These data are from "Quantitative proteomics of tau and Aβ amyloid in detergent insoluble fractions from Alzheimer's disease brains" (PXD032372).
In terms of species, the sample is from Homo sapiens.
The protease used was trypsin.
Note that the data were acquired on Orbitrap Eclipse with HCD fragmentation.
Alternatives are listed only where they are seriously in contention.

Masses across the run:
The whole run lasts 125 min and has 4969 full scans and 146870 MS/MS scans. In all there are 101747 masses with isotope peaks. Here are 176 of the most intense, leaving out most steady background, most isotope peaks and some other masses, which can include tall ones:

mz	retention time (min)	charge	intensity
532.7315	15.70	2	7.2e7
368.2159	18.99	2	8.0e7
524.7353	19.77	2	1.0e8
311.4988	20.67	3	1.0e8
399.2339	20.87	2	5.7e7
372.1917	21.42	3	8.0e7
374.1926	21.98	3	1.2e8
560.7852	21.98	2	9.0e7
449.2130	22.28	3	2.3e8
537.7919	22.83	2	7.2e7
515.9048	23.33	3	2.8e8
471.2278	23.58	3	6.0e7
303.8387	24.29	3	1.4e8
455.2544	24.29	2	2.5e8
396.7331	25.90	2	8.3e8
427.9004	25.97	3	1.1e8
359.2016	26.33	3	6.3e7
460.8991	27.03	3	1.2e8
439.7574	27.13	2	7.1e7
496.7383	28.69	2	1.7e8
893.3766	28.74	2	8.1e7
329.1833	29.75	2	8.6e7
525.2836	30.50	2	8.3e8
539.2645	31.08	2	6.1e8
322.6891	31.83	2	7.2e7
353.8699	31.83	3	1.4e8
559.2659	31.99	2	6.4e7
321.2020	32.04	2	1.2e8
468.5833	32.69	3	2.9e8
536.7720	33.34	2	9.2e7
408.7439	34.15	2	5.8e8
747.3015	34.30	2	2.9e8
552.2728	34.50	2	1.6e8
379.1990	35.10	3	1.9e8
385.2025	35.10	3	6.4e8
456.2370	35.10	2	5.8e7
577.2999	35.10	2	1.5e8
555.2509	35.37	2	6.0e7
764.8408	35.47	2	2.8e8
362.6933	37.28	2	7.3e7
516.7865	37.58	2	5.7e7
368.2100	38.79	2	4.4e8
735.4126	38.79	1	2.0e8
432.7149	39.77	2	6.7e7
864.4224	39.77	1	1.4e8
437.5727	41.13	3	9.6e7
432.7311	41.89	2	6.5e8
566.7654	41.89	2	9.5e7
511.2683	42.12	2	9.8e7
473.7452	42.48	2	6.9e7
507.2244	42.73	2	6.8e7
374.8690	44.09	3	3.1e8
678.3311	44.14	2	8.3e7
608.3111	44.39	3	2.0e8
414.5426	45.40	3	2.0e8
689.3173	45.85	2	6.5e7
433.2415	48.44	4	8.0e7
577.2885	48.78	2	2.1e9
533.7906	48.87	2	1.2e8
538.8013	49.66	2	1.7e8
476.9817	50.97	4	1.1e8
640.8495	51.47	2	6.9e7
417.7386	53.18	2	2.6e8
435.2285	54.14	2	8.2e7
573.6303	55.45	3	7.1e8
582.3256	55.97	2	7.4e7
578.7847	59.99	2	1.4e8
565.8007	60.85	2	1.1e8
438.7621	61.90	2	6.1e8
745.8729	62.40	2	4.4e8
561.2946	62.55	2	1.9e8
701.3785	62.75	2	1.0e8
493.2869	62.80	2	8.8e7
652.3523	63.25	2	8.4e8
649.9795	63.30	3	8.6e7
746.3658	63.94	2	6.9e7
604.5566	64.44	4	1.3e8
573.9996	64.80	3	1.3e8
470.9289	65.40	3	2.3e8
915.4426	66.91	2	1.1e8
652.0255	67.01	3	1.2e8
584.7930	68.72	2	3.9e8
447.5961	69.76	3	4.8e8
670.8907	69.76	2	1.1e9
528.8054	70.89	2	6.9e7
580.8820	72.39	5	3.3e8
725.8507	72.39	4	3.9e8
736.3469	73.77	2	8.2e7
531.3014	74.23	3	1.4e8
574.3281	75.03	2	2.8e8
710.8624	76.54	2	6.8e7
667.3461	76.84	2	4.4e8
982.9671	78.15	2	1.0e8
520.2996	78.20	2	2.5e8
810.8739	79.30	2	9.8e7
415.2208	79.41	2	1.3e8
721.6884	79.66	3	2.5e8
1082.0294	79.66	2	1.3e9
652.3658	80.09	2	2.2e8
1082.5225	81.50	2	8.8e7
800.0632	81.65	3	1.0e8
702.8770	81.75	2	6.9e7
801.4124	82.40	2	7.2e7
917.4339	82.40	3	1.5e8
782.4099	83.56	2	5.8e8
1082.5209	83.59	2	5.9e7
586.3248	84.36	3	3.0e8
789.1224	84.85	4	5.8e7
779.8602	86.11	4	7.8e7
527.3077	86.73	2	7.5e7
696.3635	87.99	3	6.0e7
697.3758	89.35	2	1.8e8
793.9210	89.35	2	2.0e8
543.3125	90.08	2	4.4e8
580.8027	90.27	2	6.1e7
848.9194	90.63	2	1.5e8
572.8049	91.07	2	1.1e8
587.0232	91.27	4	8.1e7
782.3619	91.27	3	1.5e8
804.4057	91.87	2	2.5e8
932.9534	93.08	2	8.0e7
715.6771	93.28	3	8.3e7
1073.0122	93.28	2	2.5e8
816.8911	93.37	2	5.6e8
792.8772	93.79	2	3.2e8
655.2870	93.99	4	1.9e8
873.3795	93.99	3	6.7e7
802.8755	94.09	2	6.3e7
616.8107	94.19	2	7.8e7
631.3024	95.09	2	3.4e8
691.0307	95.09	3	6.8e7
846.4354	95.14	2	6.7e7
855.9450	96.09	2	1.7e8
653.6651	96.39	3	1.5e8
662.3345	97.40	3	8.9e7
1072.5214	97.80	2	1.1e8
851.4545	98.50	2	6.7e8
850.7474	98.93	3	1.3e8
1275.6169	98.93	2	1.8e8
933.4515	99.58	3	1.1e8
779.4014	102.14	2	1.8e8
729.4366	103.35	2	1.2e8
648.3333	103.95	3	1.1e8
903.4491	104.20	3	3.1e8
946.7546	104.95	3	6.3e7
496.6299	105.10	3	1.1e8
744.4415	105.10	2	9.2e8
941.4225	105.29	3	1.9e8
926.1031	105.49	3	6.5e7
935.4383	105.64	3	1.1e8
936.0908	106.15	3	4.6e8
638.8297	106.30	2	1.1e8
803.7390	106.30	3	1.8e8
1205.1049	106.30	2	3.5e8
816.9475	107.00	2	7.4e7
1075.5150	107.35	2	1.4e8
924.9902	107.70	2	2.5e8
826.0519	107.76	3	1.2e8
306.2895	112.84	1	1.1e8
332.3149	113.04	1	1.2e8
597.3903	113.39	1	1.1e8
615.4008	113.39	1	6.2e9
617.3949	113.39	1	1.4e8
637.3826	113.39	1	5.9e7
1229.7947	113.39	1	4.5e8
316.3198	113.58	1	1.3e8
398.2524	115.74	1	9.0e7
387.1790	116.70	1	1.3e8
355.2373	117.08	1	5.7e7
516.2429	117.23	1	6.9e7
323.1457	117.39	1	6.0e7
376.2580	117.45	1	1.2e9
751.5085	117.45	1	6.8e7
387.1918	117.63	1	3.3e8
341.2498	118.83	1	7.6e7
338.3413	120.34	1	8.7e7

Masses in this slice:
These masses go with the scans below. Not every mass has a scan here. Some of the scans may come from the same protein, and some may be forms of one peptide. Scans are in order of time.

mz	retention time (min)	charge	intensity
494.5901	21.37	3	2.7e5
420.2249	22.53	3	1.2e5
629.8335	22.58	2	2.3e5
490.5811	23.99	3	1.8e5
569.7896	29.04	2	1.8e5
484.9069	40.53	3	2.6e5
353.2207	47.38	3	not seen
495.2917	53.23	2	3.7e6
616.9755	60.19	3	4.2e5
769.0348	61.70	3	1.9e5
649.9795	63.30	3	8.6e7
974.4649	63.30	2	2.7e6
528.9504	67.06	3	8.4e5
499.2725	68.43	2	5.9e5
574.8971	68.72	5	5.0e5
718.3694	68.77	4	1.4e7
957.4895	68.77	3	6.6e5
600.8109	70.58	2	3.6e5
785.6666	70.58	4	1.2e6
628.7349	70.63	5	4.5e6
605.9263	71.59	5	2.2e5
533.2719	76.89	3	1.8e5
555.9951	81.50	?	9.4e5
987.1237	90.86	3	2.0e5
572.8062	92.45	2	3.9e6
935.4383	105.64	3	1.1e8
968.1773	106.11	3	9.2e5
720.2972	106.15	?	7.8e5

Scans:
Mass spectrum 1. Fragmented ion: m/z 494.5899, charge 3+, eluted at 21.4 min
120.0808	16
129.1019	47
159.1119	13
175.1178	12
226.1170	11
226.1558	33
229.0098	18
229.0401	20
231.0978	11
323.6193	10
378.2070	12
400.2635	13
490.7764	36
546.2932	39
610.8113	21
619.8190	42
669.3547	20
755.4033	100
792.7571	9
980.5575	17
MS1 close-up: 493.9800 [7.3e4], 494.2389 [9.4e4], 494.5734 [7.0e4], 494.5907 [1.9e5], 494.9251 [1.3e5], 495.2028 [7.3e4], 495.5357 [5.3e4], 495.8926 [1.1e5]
Peaks accounted for: 175.12 -> y1 +R, 400.26 -> y3 +PK, 755.40 -> y6 +PEE, 378.21 -> y6^2, 980.56 -> y8 +PK, 490.78 -> y8^2, 619.82 -> y10^2 +EE, 669.35 -> y11^2 +V, 546.29 -> y9-18^2, 610.81 -> y10-18^2, 226.12 -> b3-18, 226.16 -> internal PK
Possible peptides:
  GSVEEPKPEEPKR: 0.99
From: A-kinase anchor protein 12 (AKAP12, Q02952)

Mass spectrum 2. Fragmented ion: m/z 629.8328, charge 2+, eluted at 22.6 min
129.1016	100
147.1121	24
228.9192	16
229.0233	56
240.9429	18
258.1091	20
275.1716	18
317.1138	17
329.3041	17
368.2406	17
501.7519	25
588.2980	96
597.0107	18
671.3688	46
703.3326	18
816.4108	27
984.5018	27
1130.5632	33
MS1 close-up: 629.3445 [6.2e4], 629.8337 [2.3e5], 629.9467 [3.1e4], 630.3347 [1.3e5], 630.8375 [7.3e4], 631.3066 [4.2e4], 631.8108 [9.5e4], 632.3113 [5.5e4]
Peaks accounted for: 147.11 -> y1 +K, 275.17 -> y2 +Q, 588.30 -> y5 +PSE, 703.33 -> y6 +D, 816.41 -> y7 +I, 1130.56 -> y10 +SVQ, 671.37 -> b6, 984.50 -> b9 +PSE, 129.10 -> y1-18, 258.11 -> internal EQ
Possible peptides:
  KSVQIDPSEQK: 0.99
From: Isoform 3 of Ankyrin repeat and sterile alpha motif domain-containing protein 1B (ANKS1B, Q7Z6G8-3) (or a close relative)

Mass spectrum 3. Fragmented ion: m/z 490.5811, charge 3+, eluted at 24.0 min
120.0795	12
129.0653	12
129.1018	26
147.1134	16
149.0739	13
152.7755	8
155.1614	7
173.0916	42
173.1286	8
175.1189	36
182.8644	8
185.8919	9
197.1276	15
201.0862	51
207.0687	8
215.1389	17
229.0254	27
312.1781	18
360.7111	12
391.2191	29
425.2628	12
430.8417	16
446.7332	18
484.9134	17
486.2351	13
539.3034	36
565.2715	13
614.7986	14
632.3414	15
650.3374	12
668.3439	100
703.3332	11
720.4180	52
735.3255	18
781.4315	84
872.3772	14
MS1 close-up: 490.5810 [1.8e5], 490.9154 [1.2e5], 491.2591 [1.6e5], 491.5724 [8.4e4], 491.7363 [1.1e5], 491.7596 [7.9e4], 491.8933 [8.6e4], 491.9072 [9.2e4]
Peaks accounted for: 147.11 -> y1 +K, 735.33 -> y5, 872.38 -> y6 +H, 486.24 -> y7^2 +V, 565.27 -> y9^2 +SA, 614.80 -> y10^2 +V, 129.10 -> y1-18, 484.91 -> p-17^3
Possible peptides:
  QIVSAVHYC(cam)HQK: 0.90
From: MAP/microtubule affinity-regulating kinase 4 (MARK4, Q96L34)

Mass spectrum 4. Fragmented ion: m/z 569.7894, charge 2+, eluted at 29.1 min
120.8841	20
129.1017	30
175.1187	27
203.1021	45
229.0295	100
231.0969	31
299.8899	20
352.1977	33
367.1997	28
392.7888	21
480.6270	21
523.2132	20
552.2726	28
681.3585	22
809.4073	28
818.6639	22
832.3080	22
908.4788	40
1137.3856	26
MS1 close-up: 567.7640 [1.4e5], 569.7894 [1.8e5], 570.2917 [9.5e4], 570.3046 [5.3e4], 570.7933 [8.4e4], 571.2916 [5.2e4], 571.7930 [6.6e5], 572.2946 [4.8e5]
Peaks accounted for: 367.20 -> y3 +YGK, 681.36 -> y6 +SVQ, 809.41 -> y7 +Q, 908.48 -> y8 +V, 231.10 -> b2 +TE, 129.10 -> y1-18, 203.10 -> a2
Possible peptides:
  TEVQSVQYGK: 0.90
From: Tyrosine-protein phosphatase non-receptor type 4 (PTPN4, P29074)

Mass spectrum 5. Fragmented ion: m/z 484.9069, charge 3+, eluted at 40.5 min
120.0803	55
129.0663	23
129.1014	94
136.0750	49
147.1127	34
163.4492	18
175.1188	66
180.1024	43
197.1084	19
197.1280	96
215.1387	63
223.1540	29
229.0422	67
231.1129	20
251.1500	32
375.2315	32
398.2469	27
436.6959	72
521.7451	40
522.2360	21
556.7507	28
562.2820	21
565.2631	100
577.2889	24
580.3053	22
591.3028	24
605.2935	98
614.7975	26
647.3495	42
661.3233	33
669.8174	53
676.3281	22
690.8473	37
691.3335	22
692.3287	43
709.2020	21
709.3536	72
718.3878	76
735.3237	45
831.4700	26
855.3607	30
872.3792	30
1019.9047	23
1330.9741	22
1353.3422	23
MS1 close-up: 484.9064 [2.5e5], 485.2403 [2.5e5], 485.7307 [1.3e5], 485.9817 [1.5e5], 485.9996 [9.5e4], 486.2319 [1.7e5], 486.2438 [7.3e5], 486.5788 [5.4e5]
Relative to scan 3, the neutral mass is about 17.02 Da lighter. Recurring here: that scan's y1, y5, y6, y9^2 and y10^2.
Peaks accounted for: 147.11 -> y1 +K, 735.32 -> y5, 872.38 -> y6 +H, 436.70 -> y6^2, 521.75 -> y8^2 +AV, 565.26 -> y9^2 +S, 614.80 -> y10^2 +V, 718.39 -> b7, 129.10 -> y1-18, 855.36 -> y6-17, 556.75 -> y9-17^2, 197.13 -> a2, 136.08 -> imm Y
Possible peptides:
  (pyro)-QIVSAVHYC(cam)HQK: 0.99
From: MAP/microtubule affinity-regulating kinase 4 (MARK4, Q96L34)

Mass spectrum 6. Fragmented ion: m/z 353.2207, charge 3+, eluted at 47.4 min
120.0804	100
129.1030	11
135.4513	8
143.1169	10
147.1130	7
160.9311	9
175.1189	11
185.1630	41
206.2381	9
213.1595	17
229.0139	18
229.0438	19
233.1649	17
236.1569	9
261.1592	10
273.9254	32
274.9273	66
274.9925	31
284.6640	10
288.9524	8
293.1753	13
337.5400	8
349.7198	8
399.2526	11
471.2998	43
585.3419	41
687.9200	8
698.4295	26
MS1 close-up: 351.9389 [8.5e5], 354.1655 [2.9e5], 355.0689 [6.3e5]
Peaks accounted for: 175.12 -> y1 +R, 471.30 -> y4 +PAK, 236.16 -> y4^2, 585.34 -> y5 +N, 293.18 -> y5^2, 698.43 -> y6 +L, 349.72 -> y6^2, 399.25 -> y7^2 +V, 261.16 -> b2 +FL, 284.66 -> y5-17^2, 233.16 -> a2, 185.16 -> internal LV-28, 213.16 -> internal LV, 120.08 -> imm F
Possible peptides:
  FLVLNPAKR: 0.99
From: MAP/microtubule affinity-regulating kinase 4 (MARK4, Q96L34)

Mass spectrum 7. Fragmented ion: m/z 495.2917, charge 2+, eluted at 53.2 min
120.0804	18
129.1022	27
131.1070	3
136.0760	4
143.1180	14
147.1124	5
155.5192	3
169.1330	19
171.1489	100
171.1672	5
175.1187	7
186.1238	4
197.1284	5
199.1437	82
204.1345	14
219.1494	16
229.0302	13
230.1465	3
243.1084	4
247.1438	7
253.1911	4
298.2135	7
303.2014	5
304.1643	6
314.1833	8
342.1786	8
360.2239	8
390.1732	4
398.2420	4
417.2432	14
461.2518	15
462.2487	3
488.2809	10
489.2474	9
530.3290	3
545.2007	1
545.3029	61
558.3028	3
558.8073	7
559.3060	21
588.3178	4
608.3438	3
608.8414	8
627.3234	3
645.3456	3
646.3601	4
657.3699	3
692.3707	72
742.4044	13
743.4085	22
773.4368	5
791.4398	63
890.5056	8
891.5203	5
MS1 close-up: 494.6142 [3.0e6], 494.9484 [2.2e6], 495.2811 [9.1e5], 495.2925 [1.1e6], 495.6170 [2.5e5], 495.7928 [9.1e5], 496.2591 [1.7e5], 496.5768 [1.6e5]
Peaks accounted for: 147.11 -> y1 +K, 204.13 -> y2 +G, 303.20 -> y3 +V, 360.22 -> y4 +G, 417.24 -> y5 +G, 488.28 -> y6 +A, 545.30 -> y7 +G, 692.37 -> y8 +F, 791.44 -> y9 +V, 890.51 -> y10 +V, 199.14 -> b2 +VV, 298.21 -> b3 +V, 129.10 -> y1-18, 186.12 -> y2-18, 171.15 -> a2, 219.15 -> internal VF-28, 243.11 -> internal GAGG, 247.14 -> internal VF, 304.16 -> internal VFG, 120.08 -> imm F
Possible peptides:
  VVVFGAGGVGK: 0.99
From: GTP-binding protein Di-Ras1 (DIRAS1, O95057)

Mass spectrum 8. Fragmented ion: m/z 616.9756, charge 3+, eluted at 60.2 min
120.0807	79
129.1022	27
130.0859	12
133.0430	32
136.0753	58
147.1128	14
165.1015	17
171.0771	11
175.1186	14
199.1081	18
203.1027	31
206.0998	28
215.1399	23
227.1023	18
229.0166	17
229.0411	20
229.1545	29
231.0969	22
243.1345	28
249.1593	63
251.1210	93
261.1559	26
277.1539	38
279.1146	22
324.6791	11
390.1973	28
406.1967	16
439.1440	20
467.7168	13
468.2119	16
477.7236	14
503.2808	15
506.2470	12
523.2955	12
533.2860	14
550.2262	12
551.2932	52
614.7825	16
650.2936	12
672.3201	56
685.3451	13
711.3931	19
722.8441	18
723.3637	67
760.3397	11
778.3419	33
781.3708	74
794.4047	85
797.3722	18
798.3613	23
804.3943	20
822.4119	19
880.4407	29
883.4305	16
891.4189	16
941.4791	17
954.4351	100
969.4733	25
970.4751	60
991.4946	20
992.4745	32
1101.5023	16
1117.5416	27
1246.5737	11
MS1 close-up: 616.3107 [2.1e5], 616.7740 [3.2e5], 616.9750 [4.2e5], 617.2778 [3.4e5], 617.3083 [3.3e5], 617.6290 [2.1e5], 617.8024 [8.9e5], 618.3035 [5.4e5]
Peaks accounted for: 147.11 -> y1 +K, 506.25 -> y4 +EET, 781.37 -> y6 +FQ, 880.44 -> y7 +V, 685.35 -> y12^2, 551.29 -> b5, 324.68 -> b6^2 +P, 822.41 -> b8 +SS, 969.47 -> b9 +F, 129.10 -> y1-18, 130.09 -> y1-17, 533.29 -> b5-18, 804.39 -> b8-18, 523.30 -> a5, 941.48 -> a9, 120.08 -> imm F
Possible peptides:
  ERPPAPSSFVFQEETK: 0.99
From: A-kinase anchor protein 12 (AKAP12, Q02952)
Looks chimeric with: YLETPEFSGDGAHALSR, charge 3, m/z 617.29; its peaks: 175.12 -> y1, 277.15 -> b2, 406.20 -> b3, 711.39 -> y7, 970.48 -> y10, 1117.54 -> y11, 1246.57 -> y12

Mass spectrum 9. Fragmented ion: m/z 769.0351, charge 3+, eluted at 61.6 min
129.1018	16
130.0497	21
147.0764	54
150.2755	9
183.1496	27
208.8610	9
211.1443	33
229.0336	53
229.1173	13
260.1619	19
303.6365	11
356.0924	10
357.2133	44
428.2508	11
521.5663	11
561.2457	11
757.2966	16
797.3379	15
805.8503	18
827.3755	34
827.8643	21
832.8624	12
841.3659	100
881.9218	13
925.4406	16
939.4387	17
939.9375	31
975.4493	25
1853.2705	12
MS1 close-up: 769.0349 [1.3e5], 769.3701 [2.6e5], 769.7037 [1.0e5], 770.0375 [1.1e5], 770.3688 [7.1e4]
Peaks accounted for: 147.08 -> y1 +Q, 260.16 -> y2 +L, 357.21 -> y3 +P, 428.25 -> y4 +A, 805.85 -> b13^2, 841.37 -> b14^2 +A, 130.05 -> y1-17, 797.34 -> b13-17^2, 832.86 -> b14-17^2, 183.15 -> internal PL-28, 211.14 -> internal PL
Possible peptides:
  (cam)-DGKWQNVHFHC(cam)SGAPVAPLQ: 0.10
  DGK(cam)WQNVHFHC(cam)SGAPVAPLQ: 0.10
  DGKWQNVH(cam)FHC(cam)SGAPVAPLQ: 0.05
  DGKWQNVHFH(cam)C(cam)SGAPVAPLQ: 0.05
  something else: 0.70
The doubt is over which residue is modified.
From: Calcium/calmodulin-dependent protein kinase type II subunit beta (CAMK2B, Q13554), if the peptide is right

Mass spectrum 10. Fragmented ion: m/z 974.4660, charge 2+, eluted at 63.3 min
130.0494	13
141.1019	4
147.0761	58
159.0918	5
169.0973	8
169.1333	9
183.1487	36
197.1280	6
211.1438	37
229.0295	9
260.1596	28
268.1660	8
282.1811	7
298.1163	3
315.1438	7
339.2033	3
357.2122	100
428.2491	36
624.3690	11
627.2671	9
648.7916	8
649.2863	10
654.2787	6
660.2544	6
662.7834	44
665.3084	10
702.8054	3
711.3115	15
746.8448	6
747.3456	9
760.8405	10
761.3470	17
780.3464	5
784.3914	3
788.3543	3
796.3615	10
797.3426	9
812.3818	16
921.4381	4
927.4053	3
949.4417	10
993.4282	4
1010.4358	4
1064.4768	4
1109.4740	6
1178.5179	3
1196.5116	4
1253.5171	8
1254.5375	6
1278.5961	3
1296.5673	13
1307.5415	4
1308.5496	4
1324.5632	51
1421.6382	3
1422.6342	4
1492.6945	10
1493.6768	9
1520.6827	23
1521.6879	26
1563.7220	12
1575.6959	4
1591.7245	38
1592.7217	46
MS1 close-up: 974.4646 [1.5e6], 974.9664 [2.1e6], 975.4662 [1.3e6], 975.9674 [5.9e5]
Peaks accounted for: 147.08 -> y1 +Q, 260.16 -> y2 +L, 357.21 -> y3 +P, 428.25 -> y4 +A, 624.37 -> y6 +PV, 315.14 -> b2 +WQ, 665.31 -> b5 +NVH, 812.38 -> b6 +F, 949.44 -> b7 +H, 1109.47 -> b8 +C(cam), 1196.51 -> b9 +S, 1253.52 -> b10 +G, 627.27 -> b10^2, 1324.56 -> b11 +A, 662.78 -> b11^2, 711.31 -> b12^2 +P, 1520.68 -> b13 +V, 760.84 -> b13^2, 1591.72 -> b14 +A, 796.36 -> b14^2, 130.05 -> y1-17, 339.20 -> y3-18, 298.12 -> b2-17, 1307.54 -> b11-17, 654.28 -> b11-17^2, 702.81 -> b12-17^2, 784.39 -> a6, 1296.57 -> a11, 1492.69 -> a13, 1563.72 -> a14, 141.10 -> internal AP-28, 169.10 -> internal AP, 169.13 -> internal PV-28, 183.15 -> internal PL-28, 197.13 -> internal PV, 211.14 -> internal PL, 268.17 -> internal APV, 282.18 -> internal APL, 159.09 -> imm W, 761.35 -> b13^2+i, 1308.55 -> b11-17+i, 1521.69 -> b13+i, 1592.72 -> b14+i
Possible peptides:
  WQNVHFHC(cam)SGAPVAPLQ: 0.99
From: Calcium/calmodulin-dependent protein kinase type II subunit beta (CAMK2B, Q13554)

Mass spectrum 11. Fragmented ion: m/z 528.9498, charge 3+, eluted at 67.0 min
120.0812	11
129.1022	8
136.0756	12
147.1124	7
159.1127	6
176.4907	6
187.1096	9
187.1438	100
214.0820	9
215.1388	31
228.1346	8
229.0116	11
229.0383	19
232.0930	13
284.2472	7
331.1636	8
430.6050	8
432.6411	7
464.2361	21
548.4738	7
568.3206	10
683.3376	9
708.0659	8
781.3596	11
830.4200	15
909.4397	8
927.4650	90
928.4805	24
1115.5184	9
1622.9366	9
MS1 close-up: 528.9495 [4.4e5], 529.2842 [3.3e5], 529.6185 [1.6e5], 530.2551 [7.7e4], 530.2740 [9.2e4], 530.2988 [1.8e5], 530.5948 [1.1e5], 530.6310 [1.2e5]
Peaks accounted for: 147.11 -> y1 +K, 568.32 -> y5, 683.34 -> y6 +D, 830.42 -> y7 +F, 927.47 -> y8 +P, 464.24 -> y8^2, 215.14 -> b2 +TL, 129.10 -> y1-18, 187.14 -> a2, 214.08 -> internal SGS-18, 228.13 -> internal NL, 232.09 -> internal SGS, 120.08 -> imm F
Possible peptides:
  TLVSGSLPFDGHNLK: 0.90
From: MAP/microtubule affinity-regulating kinase 4 (MARK4, Q96L34)

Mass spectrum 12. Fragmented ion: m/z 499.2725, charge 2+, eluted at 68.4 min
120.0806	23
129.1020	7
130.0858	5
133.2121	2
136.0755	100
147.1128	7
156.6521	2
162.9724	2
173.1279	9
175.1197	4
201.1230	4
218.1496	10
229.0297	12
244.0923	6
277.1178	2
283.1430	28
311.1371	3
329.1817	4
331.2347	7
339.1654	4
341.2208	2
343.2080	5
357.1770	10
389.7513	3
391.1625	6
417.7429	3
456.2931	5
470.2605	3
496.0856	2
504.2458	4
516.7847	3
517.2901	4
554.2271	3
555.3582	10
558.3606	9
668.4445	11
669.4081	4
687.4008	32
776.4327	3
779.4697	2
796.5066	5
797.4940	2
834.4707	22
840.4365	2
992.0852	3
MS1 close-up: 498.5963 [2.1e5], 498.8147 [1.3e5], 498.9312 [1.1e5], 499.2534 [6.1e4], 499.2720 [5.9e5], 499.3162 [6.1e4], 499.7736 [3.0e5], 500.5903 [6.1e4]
Peaks accounted for: 147.11 -> y1 +K, 218.15 -> y2 +A, 331.23 -> y3 +L, 558.36 -> y5 +NL, 687.40 -> y6 +E, 834.47 -> y7 +F, 417.74 -> y7^2, 311.14 -> b2 +YF, 554.23 -> b4 +EN, 129.10 -> y1-18, 130.09 -> y1-17, 201.12 -> y2-17, 283.14 -> a2, 244.09 -> internal EN, 277.12 -> internal FE, 339.17 -> internal ENL-18, 341.22 -> internal NLL, 357.18 -> internal ENL, 391.16 -> internal FEN, 470.26 -> internal ENLL, 504.25 -> internal FENL, 120.08 -> imm F, 136.08 -> imm Y
Possible peptides:
  YFENLLAK: 0.99
From: Calcium/calmodulin-dependent protein kinase type II subunit beta (CAMK2B, Q13554)

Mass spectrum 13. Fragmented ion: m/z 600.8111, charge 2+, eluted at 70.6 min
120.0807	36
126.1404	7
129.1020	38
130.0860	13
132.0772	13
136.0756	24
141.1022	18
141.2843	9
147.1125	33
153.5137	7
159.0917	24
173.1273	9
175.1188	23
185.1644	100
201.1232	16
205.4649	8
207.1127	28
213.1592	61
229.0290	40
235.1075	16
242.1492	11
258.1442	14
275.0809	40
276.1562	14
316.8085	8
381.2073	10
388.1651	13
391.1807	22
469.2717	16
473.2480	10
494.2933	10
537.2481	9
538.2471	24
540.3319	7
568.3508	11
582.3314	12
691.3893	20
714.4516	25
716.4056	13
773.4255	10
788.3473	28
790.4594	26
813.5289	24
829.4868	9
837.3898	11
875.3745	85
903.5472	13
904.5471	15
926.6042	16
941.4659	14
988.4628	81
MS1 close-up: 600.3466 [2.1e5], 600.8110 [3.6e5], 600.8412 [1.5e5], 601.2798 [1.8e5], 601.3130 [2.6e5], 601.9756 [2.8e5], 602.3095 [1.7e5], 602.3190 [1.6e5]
Peaks accounted for: 147.11 -> y1 +K, 276.16 -> y2 +E, 391.18 -> y3 +D, 538.25 -> y4 +F, 788.35 -> y6 +SY, 875.37 -> y7 +S, 988.46 -> y8 +I, 213.16 -> b2 +IV, 129.10 -> y1-18, 130.09 -> y1-17, 258.14 -> y2-18, 185.16 -> a2, 173.13 -> internal IS-28, 201.12 -> internal IS, 120.08 -> imm F, 136.08 -> imm Y
Possible peptides:
  IVISSYFDEK: 0.99
From: DNA-directed RNA polymerase II subunit RPB2 (POLR2B, P30876)

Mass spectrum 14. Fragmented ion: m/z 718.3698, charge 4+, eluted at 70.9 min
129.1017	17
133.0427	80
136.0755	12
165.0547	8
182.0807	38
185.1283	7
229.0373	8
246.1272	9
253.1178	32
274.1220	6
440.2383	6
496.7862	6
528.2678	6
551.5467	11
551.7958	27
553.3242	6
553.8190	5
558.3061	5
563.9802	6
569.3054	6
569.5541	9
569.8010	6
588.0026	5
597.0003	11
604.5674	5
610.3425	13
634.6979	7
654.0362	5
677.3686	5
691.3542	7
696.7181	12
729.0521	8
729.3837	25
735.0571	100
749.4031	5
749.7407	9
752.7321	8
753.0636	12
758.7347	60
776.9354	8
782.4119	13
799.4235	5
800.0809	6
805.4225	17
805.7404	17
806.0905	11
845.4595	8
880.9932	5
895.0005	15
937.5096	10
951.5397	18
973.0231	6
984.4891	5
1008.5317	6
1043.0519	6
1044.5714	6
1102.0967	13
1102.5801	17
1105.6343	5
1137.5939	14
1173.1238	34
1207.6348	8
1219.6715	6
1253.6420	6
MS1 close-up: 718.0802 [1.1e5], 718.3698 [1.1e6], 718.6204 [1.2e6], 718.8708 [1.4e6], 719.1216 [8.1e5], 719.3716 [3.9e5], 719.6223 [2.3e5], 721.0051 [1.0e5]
Peaks accounted for: 182.08 -> y1 +Y, 253.12 -> y2 +A, 677.37 -> b6, 440.24 -> b8^2 +TT, 496.79 -> b9^2 +I, 1105.63 -> b10 +L, 553.32 -> b10^2, 1219.67 -> b11 +N, 610.34 -> b11^2, 776.94 -> b14^2 +PHV, 845.46 -> b15^2 +H, 563.98 -> b15^3, 895.00 -> b16^2 +V, 597.00 -> b16^3, 951.54 -> b17^2 +I, 634.70 -> b17^3, 1044.57 -> b19^2 +GE, 696.72 -> b19^3, 1102.10 -> b20^2 +D, 735.06 -> b20^3, 1137.59 -> b21^2 +A, 758.73 -> b21^3, 1173.12 -> b22^2 +A, 782.41 -> b22^3, 185.13 -> internal IA, 246.13 -> internal C(cam)I-28, 274.12 -> internal C(cam)I, 133.04 -> imm C(cam), 136.08 -> imm Y
Possible peptides:
  NSKPIHTTILNPHVHVIGEDAAC(cam)IAY: 0.99
From: Calcium/calmodulin-dependent protein kinase type II subunit beta (CAMK2B, Q13554) (or a close relative)

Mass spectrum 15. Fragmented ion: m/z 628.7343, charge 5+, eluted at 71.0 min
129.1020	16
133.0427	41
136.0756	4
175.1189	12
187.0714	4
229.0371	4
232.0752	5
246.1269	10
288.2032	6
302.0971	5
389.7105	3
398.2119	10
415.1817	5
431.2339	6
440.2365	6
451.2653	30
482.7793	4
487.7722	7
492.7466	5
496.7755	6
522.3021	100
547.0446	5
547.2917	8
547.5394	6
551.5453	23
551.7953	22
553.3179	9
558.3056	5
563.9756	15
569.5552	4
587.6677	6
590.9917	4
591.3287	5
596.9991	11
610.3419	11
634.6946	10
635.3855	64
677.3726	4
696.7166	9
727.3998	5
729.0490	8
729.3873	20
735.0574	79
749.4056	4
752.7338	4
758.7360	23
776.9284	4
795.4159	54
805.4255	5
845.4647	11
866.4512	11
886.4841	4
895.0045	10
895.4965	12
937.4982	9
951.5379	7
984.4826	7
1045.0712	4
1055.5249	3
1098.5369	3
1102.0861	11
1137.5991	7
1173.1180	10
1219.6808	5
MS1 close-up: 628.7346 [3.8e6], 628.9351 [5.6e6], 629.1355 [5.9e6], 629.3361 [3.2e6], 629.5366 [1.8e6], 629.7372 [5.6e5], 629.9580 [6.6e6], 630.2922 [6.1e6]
Against scan 14, this peptide measures about 269.19 Da heavier. Recurring here: that scan's b17^2, b17^3, b19^3, b20^2, b20^3, b21^2, b21^3 and b22^2. Shifted by that mass: that scan's y1 to 451.27 (y3 here), y2 to 522.30 (y4 here).
Peaks accounted for: 175.12 -> y1 +R, 288.20 -> y2 +I, 451.27 -> y3 +Y, 522.30 -> y4 +A, 635.39 -> y5 +I, 795.42 -> y6 +C(cam), 398.21 -> y6^2, 866.45 -> y7 +A, 937.50 -> y8 +A, 677.37 -> b6, 389.71 -> b7^2 +T, 440.24 -> b8^2 +T, 496.78 -> b9^2 +I, 553.32 -> b10^2 +L, 1219.68 -> b11 +N, 610.34 -> b11^2, 727.40 -> b13^2 +PH, 776.93 -> b14^2 +V, 845.46 -> b15^2 +H, 563.98 -> b15^3, 895.00 -> b16^2 +V, 597.00 -> b16^3, 951.54 -> b17^2 +I, 634.69 -> b17^3, 696.72 -> b19^3 +GE, 1102.09 -> b20^2 +D, 735.06 -> b20^3, 1137.60 -> b21^2 +A, 758.74 -> b21^3, 1173.12 -> b22^2 +A, 431.23 -> b8-18^2, 487.77 -> b9-18^2, 886.48 -> b16-17^2, 187.07 -> internal GE, 232.08 -> internal AC(cam), 302.10 -> internal GED, 415.18 -> internal IGED, 133.04 -> imm C(cam), 136.08 -> imm Y
Possible peptides:
  NSKPIHTTILNPHVHVIGEDAAC(cam)IAYIR: 0.99
From: Calcium/calmodulin-dependent protein kinase type II subunit beta (CAMK2B, Q13554) (or a close relative)

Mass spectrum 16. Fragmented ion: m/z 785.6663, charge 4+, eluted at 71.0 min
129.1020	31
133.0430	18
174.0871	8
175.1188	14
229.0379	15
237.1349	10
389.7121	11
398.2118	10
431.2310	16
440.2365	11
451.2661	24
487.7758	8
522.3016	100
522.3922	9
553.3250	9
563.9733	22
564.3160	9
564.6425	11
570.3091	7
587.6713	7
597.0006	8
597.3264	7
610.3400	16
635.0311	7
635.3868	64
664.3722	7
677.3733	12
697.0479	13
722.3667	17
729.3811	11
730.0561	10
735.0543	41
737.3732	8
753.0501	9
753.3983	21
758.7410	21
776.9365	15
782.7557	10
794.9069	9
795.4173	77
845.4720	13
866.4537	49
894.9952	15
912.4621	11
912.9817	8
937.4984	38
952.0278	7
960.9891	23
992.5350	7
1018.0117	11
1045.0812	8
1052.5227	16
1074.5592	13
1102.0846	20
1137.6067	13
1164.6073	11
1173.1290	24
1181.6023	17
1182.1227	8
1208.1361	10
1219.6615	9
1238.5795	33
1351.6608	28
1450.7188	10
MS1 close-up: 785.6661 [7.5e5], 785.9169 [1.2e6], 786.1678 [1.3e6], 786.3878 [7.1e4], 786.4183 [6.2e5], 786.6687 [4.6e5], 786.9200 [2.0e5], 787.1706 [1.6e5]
The same neutral mass as scan 15, in a different charge state and at about the same time. Shared peaks include scan 15's y1, y3, y4, y5, y6, y6^2, y7 and y8.
Peaks accounted for: 175.12 -> y1 +R, 451.27 -> y3 +YI, 522.30 -> y4 +A, 635.39 -> y5 +I, 795.42 -> y6 +C(cam), 398.21 -> y6^2, 866.45 -> y7 +A, 937.50 -> y8 +A, 1052.52 -> y9 +D, 1238.58 -> y11 +GE, 1351.66 -> y12 +I, 1450.72 -> y13 +V, 912.46 -> y16^2 +HVH, 960.99 -> y17^2 +P, 1018.01 -> y18^2 +N, 1074.56 -> y19^2 +L, 1181.60 -> y21^2 +TI, 677.37 -> b6, 389.71 -> b7^2 +T, 440.24 -> b8^2 +T, 992.54 -> b9 +I, 553.33 -> b10^2 +L, 1219.66 -> b11 +N, 610.34 -> b11^2, 776.94 -> b14^2 +PHV, 845.47 -> b15^2 +H, 563.97 -> b15^3, 895.00 -> b16^2 +V, 597.00 -> b16^3, 1102.08 -> b20^2, 735.05 -> b20^3, 1137.61 -> b21^2 +A, 758.74 -> b21^3, 1173.13 -> b22^2 +A, 431.23 -> b8-18^2, 487.78 -> b9-18^2, 1164.61 -> b22-17^2, 174.09 -> a2, 237.13 -> internal HV, 133.04 -> imm C(cam)
Possible peptides:
  NSKPIHTTILNPHVHVIGEDAAC(cam)IAYIR: 0.99
From: Calcium/calmodulin-dependent protein kinase type II subunit beta (CAMK2B, Q13554) (or a close relative)

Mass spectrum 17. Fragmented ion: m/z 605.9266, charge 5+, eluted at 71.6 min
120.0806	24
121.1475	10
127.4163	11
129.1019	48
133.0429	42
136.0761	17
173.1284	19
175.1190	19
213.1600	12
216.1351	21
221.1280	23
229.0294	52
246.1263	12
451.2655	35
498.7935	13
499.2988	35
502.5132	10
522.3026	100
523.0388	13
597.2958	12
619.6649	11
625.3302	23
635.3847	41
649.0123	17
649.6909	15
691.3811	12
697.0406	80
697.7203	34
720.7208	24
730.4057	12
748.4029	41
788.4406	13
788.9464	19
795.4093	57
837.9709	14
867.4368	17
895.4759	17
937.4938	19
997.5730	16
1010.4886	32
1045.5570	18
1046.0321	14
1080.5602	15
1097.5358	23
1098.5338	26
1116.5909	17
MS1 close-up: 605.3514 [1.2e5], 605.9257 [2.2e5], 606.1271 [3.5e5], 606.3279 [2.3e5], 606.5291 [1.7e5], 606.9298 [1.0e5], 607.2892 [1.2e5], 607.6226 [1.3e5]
Compared with scan 15, the neutral mass is about 114.04 Da lighter. The peaks in common include that scan's y1, y3, y4, y5, y6 and y8. Moved by the same mass, divided by the ion's charge: that scan's b15^2 to 788.44 (b14^2 here), b16^2 to 837.97 (b15^2 here), b20^3 to 697.04 (b19^3 here), b21^2 to 1080.56 (b20^2 here), b21^3 to 720.72 (b20^3 here).
Peaks accounted for: 175.12 -> y1 +R, 451.27 -> y3 +YI, 522.30 -> y4 +A, 635.38 -> y5 +I, 795.41 -> y6 +C(cam), 937.49 -> y8 +AA, 867.44 -> y23^3, 216.14 -> b2 +SK, 788.44 -> b14^2, 837.97 -> b15^2 +V, 697.04 -> b19^3, 1080.56 -> b20^2 +A, 720.72 -> b20^3, 748.40 -> b7-17, 213.16 -> internal VI, 133.04 -> imm C(cam), 136.08 -> imm Y, 788.95 -> b14^2+i
Possible peptides:
  SKPIHTTILNPHVHVIGEDAAC(cam)IAYIR: 0.90
From: Calcium/calmodulin-dependent protein kinase type II subunit beta (CAMK2B, Q13554) (or a close relative)

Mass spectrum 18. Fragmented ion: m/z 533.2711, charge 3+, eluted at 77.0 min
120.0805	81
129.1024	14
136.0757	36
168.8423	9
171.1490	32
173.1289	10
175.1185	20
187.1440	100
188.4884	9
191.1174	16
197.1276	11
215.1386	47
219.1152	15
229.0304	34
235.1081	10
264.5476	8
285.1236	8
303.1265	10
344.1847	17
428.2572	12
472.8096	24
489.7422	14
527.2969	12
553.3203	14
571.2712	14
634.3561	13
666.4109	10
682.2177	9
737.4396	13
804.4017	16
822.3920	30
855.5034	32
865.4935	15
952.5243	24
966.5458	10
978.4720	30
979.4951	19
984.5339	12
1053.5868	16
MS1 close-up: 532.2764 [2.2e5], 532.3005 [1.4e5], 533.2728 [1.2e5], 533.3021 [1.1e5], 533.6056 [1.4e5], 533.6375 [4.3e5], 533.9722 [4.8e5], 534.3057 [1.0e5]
Peaks accounted for: 175.12 -> y1 +R, 822.39 -> y6, 978.47 -> y8 +GV, 489.74 -> y8^2, 571.27 -> y9^2 +Y, 215.14 -> b2 +TL, 344.18 -> b3 +E, 197.13 -> b2-18, 187.14 -> a2, 235.11 -> internal YA, 120.08 -> imm F, 136.08 -> imm Y
Possible peptides:
  TLELYGVEFHYAR: 0.99
From: Tyrosine-protein phosphatase non-receptor type 4 (PTPN4, P29074)

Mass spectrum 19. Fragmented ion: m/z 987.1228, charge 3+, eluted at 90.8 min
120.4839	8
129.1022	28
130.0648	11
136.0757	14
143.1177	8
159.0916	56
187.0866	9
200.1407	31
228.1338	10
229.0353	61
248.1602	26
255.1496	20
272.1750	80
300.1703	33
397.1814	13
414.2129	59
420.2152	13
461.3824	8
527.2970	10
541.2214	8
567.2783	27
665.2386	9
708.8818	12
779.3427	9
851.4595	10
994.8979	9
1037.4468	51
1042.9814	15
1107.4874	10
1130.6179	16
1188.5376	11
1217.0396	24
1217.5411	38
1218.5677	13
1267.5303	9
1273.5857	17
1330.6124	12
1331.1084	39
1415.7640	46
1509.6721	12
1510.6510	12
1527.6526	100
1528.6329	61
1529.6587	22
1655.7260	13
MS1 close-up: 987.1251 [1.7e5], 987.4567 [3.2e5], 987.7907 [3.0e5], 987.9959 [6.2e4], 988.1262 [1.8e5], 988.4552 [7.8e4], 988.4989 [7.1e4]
Peaks accounted for: 248.16 -> y2 +TK, 420.22 -> y4 +GD, 567.28 -> y5 +F, 1037.45 -> y9, 1267.53 -> y11 +TE, 1527.65 -> y13 +PY, 1655.73 -> y14 +K, 1188.54 -> y20^2, 1217.04 -> y21^2 +G, 1273.59 -> y22^2 +I, 1330.61 -> y23^2 +N, 300.17 -> b2 +WI, 414.21 -> b3 +N, 527.30 -> b4 +I, 129.10 -> y1-18, 1510.65 -> y13-17, 397.18 -> b3-17, 272.18 -> a2, 200.14 -> internal IN-28, 228.13 -> internal IN, 136.08 -> imm Y, 159.09 -> imm W, 1217.54 -> y21^2+i
Possible peptides:
  WINIGYEGEELKPYTEPEEDFGDTK: 0.90
From: MAP/microtubule affinity-regulating kinase 4 (MARK4, Q96L34)

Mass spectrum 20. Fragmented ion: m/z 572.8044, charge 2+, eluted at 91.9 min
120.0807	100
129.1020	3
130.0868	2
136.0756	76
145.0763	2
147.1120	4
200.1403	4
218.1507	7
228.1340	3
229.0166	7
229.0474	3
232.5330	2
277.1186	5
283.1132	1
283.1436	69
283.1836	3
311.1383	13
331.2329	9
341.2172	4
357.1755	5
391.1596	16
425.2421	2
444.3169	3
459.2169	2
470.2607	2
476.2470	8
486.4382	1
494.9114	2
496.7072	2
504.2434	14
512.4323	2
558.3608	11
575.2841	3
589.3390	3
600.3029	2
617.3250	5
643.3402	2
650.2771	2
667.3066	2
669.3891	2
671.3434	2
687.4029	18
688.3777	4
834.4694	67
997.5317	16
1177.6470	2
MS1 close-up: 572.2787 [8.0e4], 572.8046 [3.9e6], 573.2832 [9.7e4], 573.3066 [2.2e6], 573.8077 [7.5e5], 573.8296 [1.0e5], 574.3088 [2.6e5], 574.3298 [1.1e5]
Relative to scan 12, the neutral mass is about 147.06 Da heavier. Recurring here: scan 12's y1, y2, y3, y5, y6 and y7.
Peaks accounted for: 147.11 -> y1 +K, 218.15 -> y2 +A, 331.23 -> y3 +L, 444.32 -> y4 +L, 558.36 -> y5 +N, 687.40 -> y6 +E, 834.47 -> y7 +F, 997.53 -> y8 +Y, 311.14 -> b2 +FY, 129.10 -> y1-18, 130.09 -> y1-17, 200.14 -> y2-18, 669.39 -> y6-18, 283.14 -> a2, 228.13 -> internal NL, 277.12 -> internal FE, 341.22 -> internal NLL, 357.18 -> internal ENL, 391.16 -> internal FEN, 470.26 -> internal ENLL, 504.24 -> internal FENL, 120.08 -> imm F, 136.08 -> imm Y
Possible peptides:
  FYFENLLAK: 0.99
From: Calcium/calmodulin-dependent protein kinase type II subunit beta (CAMK2B, Q13554)

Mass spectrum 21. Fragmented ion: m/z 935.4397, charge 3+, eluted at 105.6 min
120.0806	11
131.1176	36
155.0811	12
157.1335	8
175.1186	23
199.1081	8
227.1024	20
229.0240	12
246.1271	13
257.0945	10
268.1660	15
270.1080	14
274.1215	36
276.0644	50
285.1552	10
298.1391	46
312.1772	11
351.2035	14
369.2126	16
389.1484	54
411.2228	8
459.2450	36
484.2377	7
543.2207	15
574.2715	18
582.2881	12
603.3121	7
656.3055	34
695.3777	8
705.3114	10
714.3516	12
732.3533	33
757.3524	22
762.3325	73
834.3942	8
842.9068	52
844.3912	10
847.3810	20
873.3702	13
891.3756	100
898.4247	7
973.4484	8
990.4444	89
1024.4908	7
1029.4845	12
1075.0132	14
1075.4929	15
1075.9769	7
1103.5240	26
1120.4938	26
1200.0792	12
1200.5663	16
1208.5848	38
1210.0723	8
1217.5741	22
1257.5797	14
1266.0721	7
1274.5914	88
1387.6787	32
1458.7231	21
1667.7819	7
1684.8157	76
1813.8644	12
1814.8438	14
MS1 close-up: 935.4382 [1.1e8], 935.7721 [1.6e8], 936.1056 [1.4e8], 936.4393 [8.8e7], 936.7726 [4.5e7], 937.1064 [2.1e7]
Peaks accounted for: 175.12 -> y1 +R, 312.18 -> y2 +H, 459.25 -> y3 +F, 574.27 -> y4 +D, 705.31 -> y5 +M, 762.33 -> y6 +G, 891.38 -> y7 +E, 990.44 -> y8 +V, 1103.52 -> y9 +L, 1274.59 -> y11 +GN, 1387.68 -> y12 +L, 1458.72 -> y13 +A, 1684.82 -> y15 +PE, 842.91 -> y15^2, 1813.86 -> y16 +E, 1208.58 -> y22^2, 274.12 -> b2 +IC(cam), 389.15 -> b3 +D, 543.22 -> b5 +PG, 656.31 -> b6 +L, 757.35 -> b7 +T, 844.39 -> b8 +S, 1120.49 -> b10 +FE, 1814.84 -> b17, 873.37 -> y7-18, 1667.78 -> y15-17, 834.39 -> y15-17^2, 898.42 -> y16-18^2, 973.45 -> b9-18, 246.13 -> a2, 155.08 -> internal PG, 199.11 -> internal EP-28, 227.10 -> internal EP, 268.17 -> internal PGL, 270.11 -> internal DPG, 276.06 -> internal C(cam)D, 285.16 -> internal LGN, 298.14 -> internal PEA, 369.21 -> internal PGLT, 411.22 -> internal PEAL, 582.29 -> internal PEALGN, 603.31 -> internal PGLTSF, 120.08 -> imm F
Possible peptides:
  IC(cam)DPGLTSFEPEALGNLVEGMDFHR: 0.99
From: Calcium/calmodulin-dependent protein kinase type II subunit beta (CAMK2B, Q13554)

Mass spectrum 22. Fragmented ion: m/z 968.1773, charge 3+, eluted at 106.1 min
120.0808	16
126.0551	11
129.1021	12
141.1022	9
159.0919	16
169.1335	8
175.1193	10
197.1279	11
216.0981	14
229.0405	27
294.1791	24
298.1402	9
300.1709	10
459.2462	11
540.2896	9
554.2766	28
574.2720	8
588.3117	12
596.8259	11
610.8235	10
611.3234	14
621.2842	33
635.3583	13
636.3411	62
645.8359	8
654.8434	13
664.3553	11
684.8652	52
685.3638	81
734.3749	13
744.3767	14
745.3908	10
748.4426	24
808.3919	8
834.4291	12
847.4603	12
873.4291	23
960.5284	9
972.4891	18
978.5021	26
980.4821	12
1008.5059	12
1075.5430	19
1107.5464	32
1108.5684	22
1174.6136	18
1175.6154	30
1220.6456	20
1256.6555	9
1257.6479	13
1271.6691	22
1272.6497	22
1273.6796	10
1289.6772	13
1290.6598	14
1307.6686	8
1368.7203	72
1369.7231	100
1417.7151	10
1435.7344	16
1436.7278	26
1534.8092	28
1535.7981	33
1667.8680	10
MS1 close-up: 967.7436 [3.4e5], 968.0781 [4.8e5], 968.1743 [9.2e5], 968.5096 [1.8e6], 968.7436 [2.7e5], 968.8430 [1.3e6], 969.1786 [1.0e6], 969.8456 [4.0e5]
Peaks accounted for: 294.18 -> y2 +FK, 621.28 -> y5 +PDD, 734.37 -> y6 +L, 847.46 -> y7 +L, 1174.61 -> y10 +PVM, 1271.67 -> y11 +P, 636.34 -> y11^2, 1368.72 -> y12 +P, 684.87 -> y12^2, 1273.68 -> y23^2, 300.17 -> b2 +LW, 664.36 -> b6, 978.50 -> b9 +SIN, 1107.55 -> b10 +E, 554.28 -> b10^2, 1220.65 -> b11 +L, 610.82 -> b11^2, 1307.67 -> b12 +S, 1435.73 -> b13 +Q, 1534.81 -> b14 +V, 129.10 -> y1-18, 1289.68 -> b12-18, 1290.66 -> b12-17, 645.84 -> b12-17^2, 1417.72 -> b13-18, 1369.72 -> b25-18^2, 169.13 -> internal VP-28, 197.13 -> internal VP, 216.10 -> internal SQ, 635.36 -> internal PPPVML, 120.08 -> imm F, 159.09 -> imm W, 611.32 -> b11^2+i, 685.36 -> y12^2+i, 1436.73 -> b13+i
Possible peptides:
  LWGVAHSINELSQVPPPVMLLPDDFK: 0.99
From: Phosphatidylinositol 5-phosphate 4-kinase type-2 gamma (PIP4K2C, Q8TBX8)

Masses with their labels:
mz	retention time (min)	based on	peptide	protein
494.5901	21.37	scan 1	GSVEEPKPEEPKR	AKAP12
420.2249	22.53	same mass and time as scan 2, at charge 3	KSVQIDPSEQK	ANKS1B (or a close relative)
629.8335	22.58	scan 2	KSVQIDPSEQK	ANKS1B (or a close relative)
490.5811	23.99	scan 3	QIVSAVHYC(cam)HQK	MARK4
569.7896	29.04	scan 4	TEVQSVQYGK	PTPN4
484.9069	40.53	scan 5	(pyro)-QIVSAVHYC(cam)HQK	MARK4
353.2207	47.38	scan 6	FLVLNPAKR	MARK4
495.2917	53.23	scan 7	VVVFGAGGVGK	DIRAS1
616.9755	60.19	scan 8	ERPPAPSSFVFQEETK	AKAP12
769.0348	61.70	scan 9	(cam)-DGKWQNVHFHC(cam)SGAPVAPLQ (only a guess)	CAMK2B, if the peptide is right
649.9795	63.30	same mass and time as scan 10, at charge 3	WQNVHFHC(cam)SGAPVAPLQ	CAMK2B
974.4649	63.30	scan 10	WQNVHFHC(cam)SGAPVAPLQ	CAMK2B
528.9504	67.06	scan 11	TLVSGSLPFDGHNLK	MARK4
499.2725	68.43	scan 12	YFENLLAK	CAMK2B
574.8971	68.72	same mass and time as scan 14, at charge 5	NSKPIHTTILNPHVHVIGEDAAC(cam)IAY	CAMK2B (or a close relative)
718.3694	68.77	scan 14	NSKPIHTTILNPHVHVIGEDAAC(cam)IAY	CAMK2B (or a close relative)
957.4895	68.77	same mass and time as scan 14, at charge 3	NSKPIHTTILNPHVHVIGEDAAC(cam)IAY	CAMK2B (or a close relative)
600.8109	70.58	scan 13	IVISSYFDEK	POLR2B
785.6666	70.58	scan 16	NSKPIHTTILNPHVHVIGEDAAC(cam)IAYIR	CAMK2B (or a close relative)
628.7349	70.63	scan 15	NSKPIHTTILNPHVHVIGEDAAC(cam)IAYIR	CAMK2B (or a close relative)
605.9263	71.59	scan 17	SKPIHTTILNPHVHVIGEDAAC(cam)IAYIR	CAMK2B (or a close relative)
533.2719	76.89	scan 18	TLELYGVEFHYAR	PTPN4
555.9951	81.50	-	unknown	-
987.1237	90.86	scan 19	WINIGYEGEELKPYTEPEEDFGDTK	MARK4
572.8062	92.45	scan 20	FYFENLLAK	CAMK2B
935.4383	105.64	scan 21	IC(cam)DPGLTSFEPEALGNLVEGMDFHR	CAMK2B
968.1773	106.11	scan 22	LWGVAHSINELSQVPPPVMLLPDDFK	PIP4K2C
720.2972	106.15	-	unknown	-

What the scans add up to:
- Scans 1 and 8: 2 peptides of A-kinase anchor protein 12 (AKAP12, Q02952). These scans cover residues 659-671 and 1219-1234 of its 1782 residues.
- Scans 3, 5, 6, 11 and 19: 4 peptides of MAP/microtubule affinity-regulating kinase 4 (MARK4, Q96L34). These scans cover residues 164-175, 248-262, 290-298 and 309-333 of its 752 residues.
- Scans 4 and 18: 2 peptides of Tyrosine-protein phosphatase non-receptor type 4 (PTPN4, P29074). These scans cover residues 213-225 and 337-346 of its 926 residues.
- Scans 10, 12, 14, 15, 16, 17, 20 and 21: 7 peptides of Calcium/calmodulin-dependent protein kinase type II subunit beta (CAMK2B, Q13554). These scans cover residues 560-621 and 650-666 of its 666 residues. 3 of the peptides could also come from a close relative. Scan 9 may belong here too.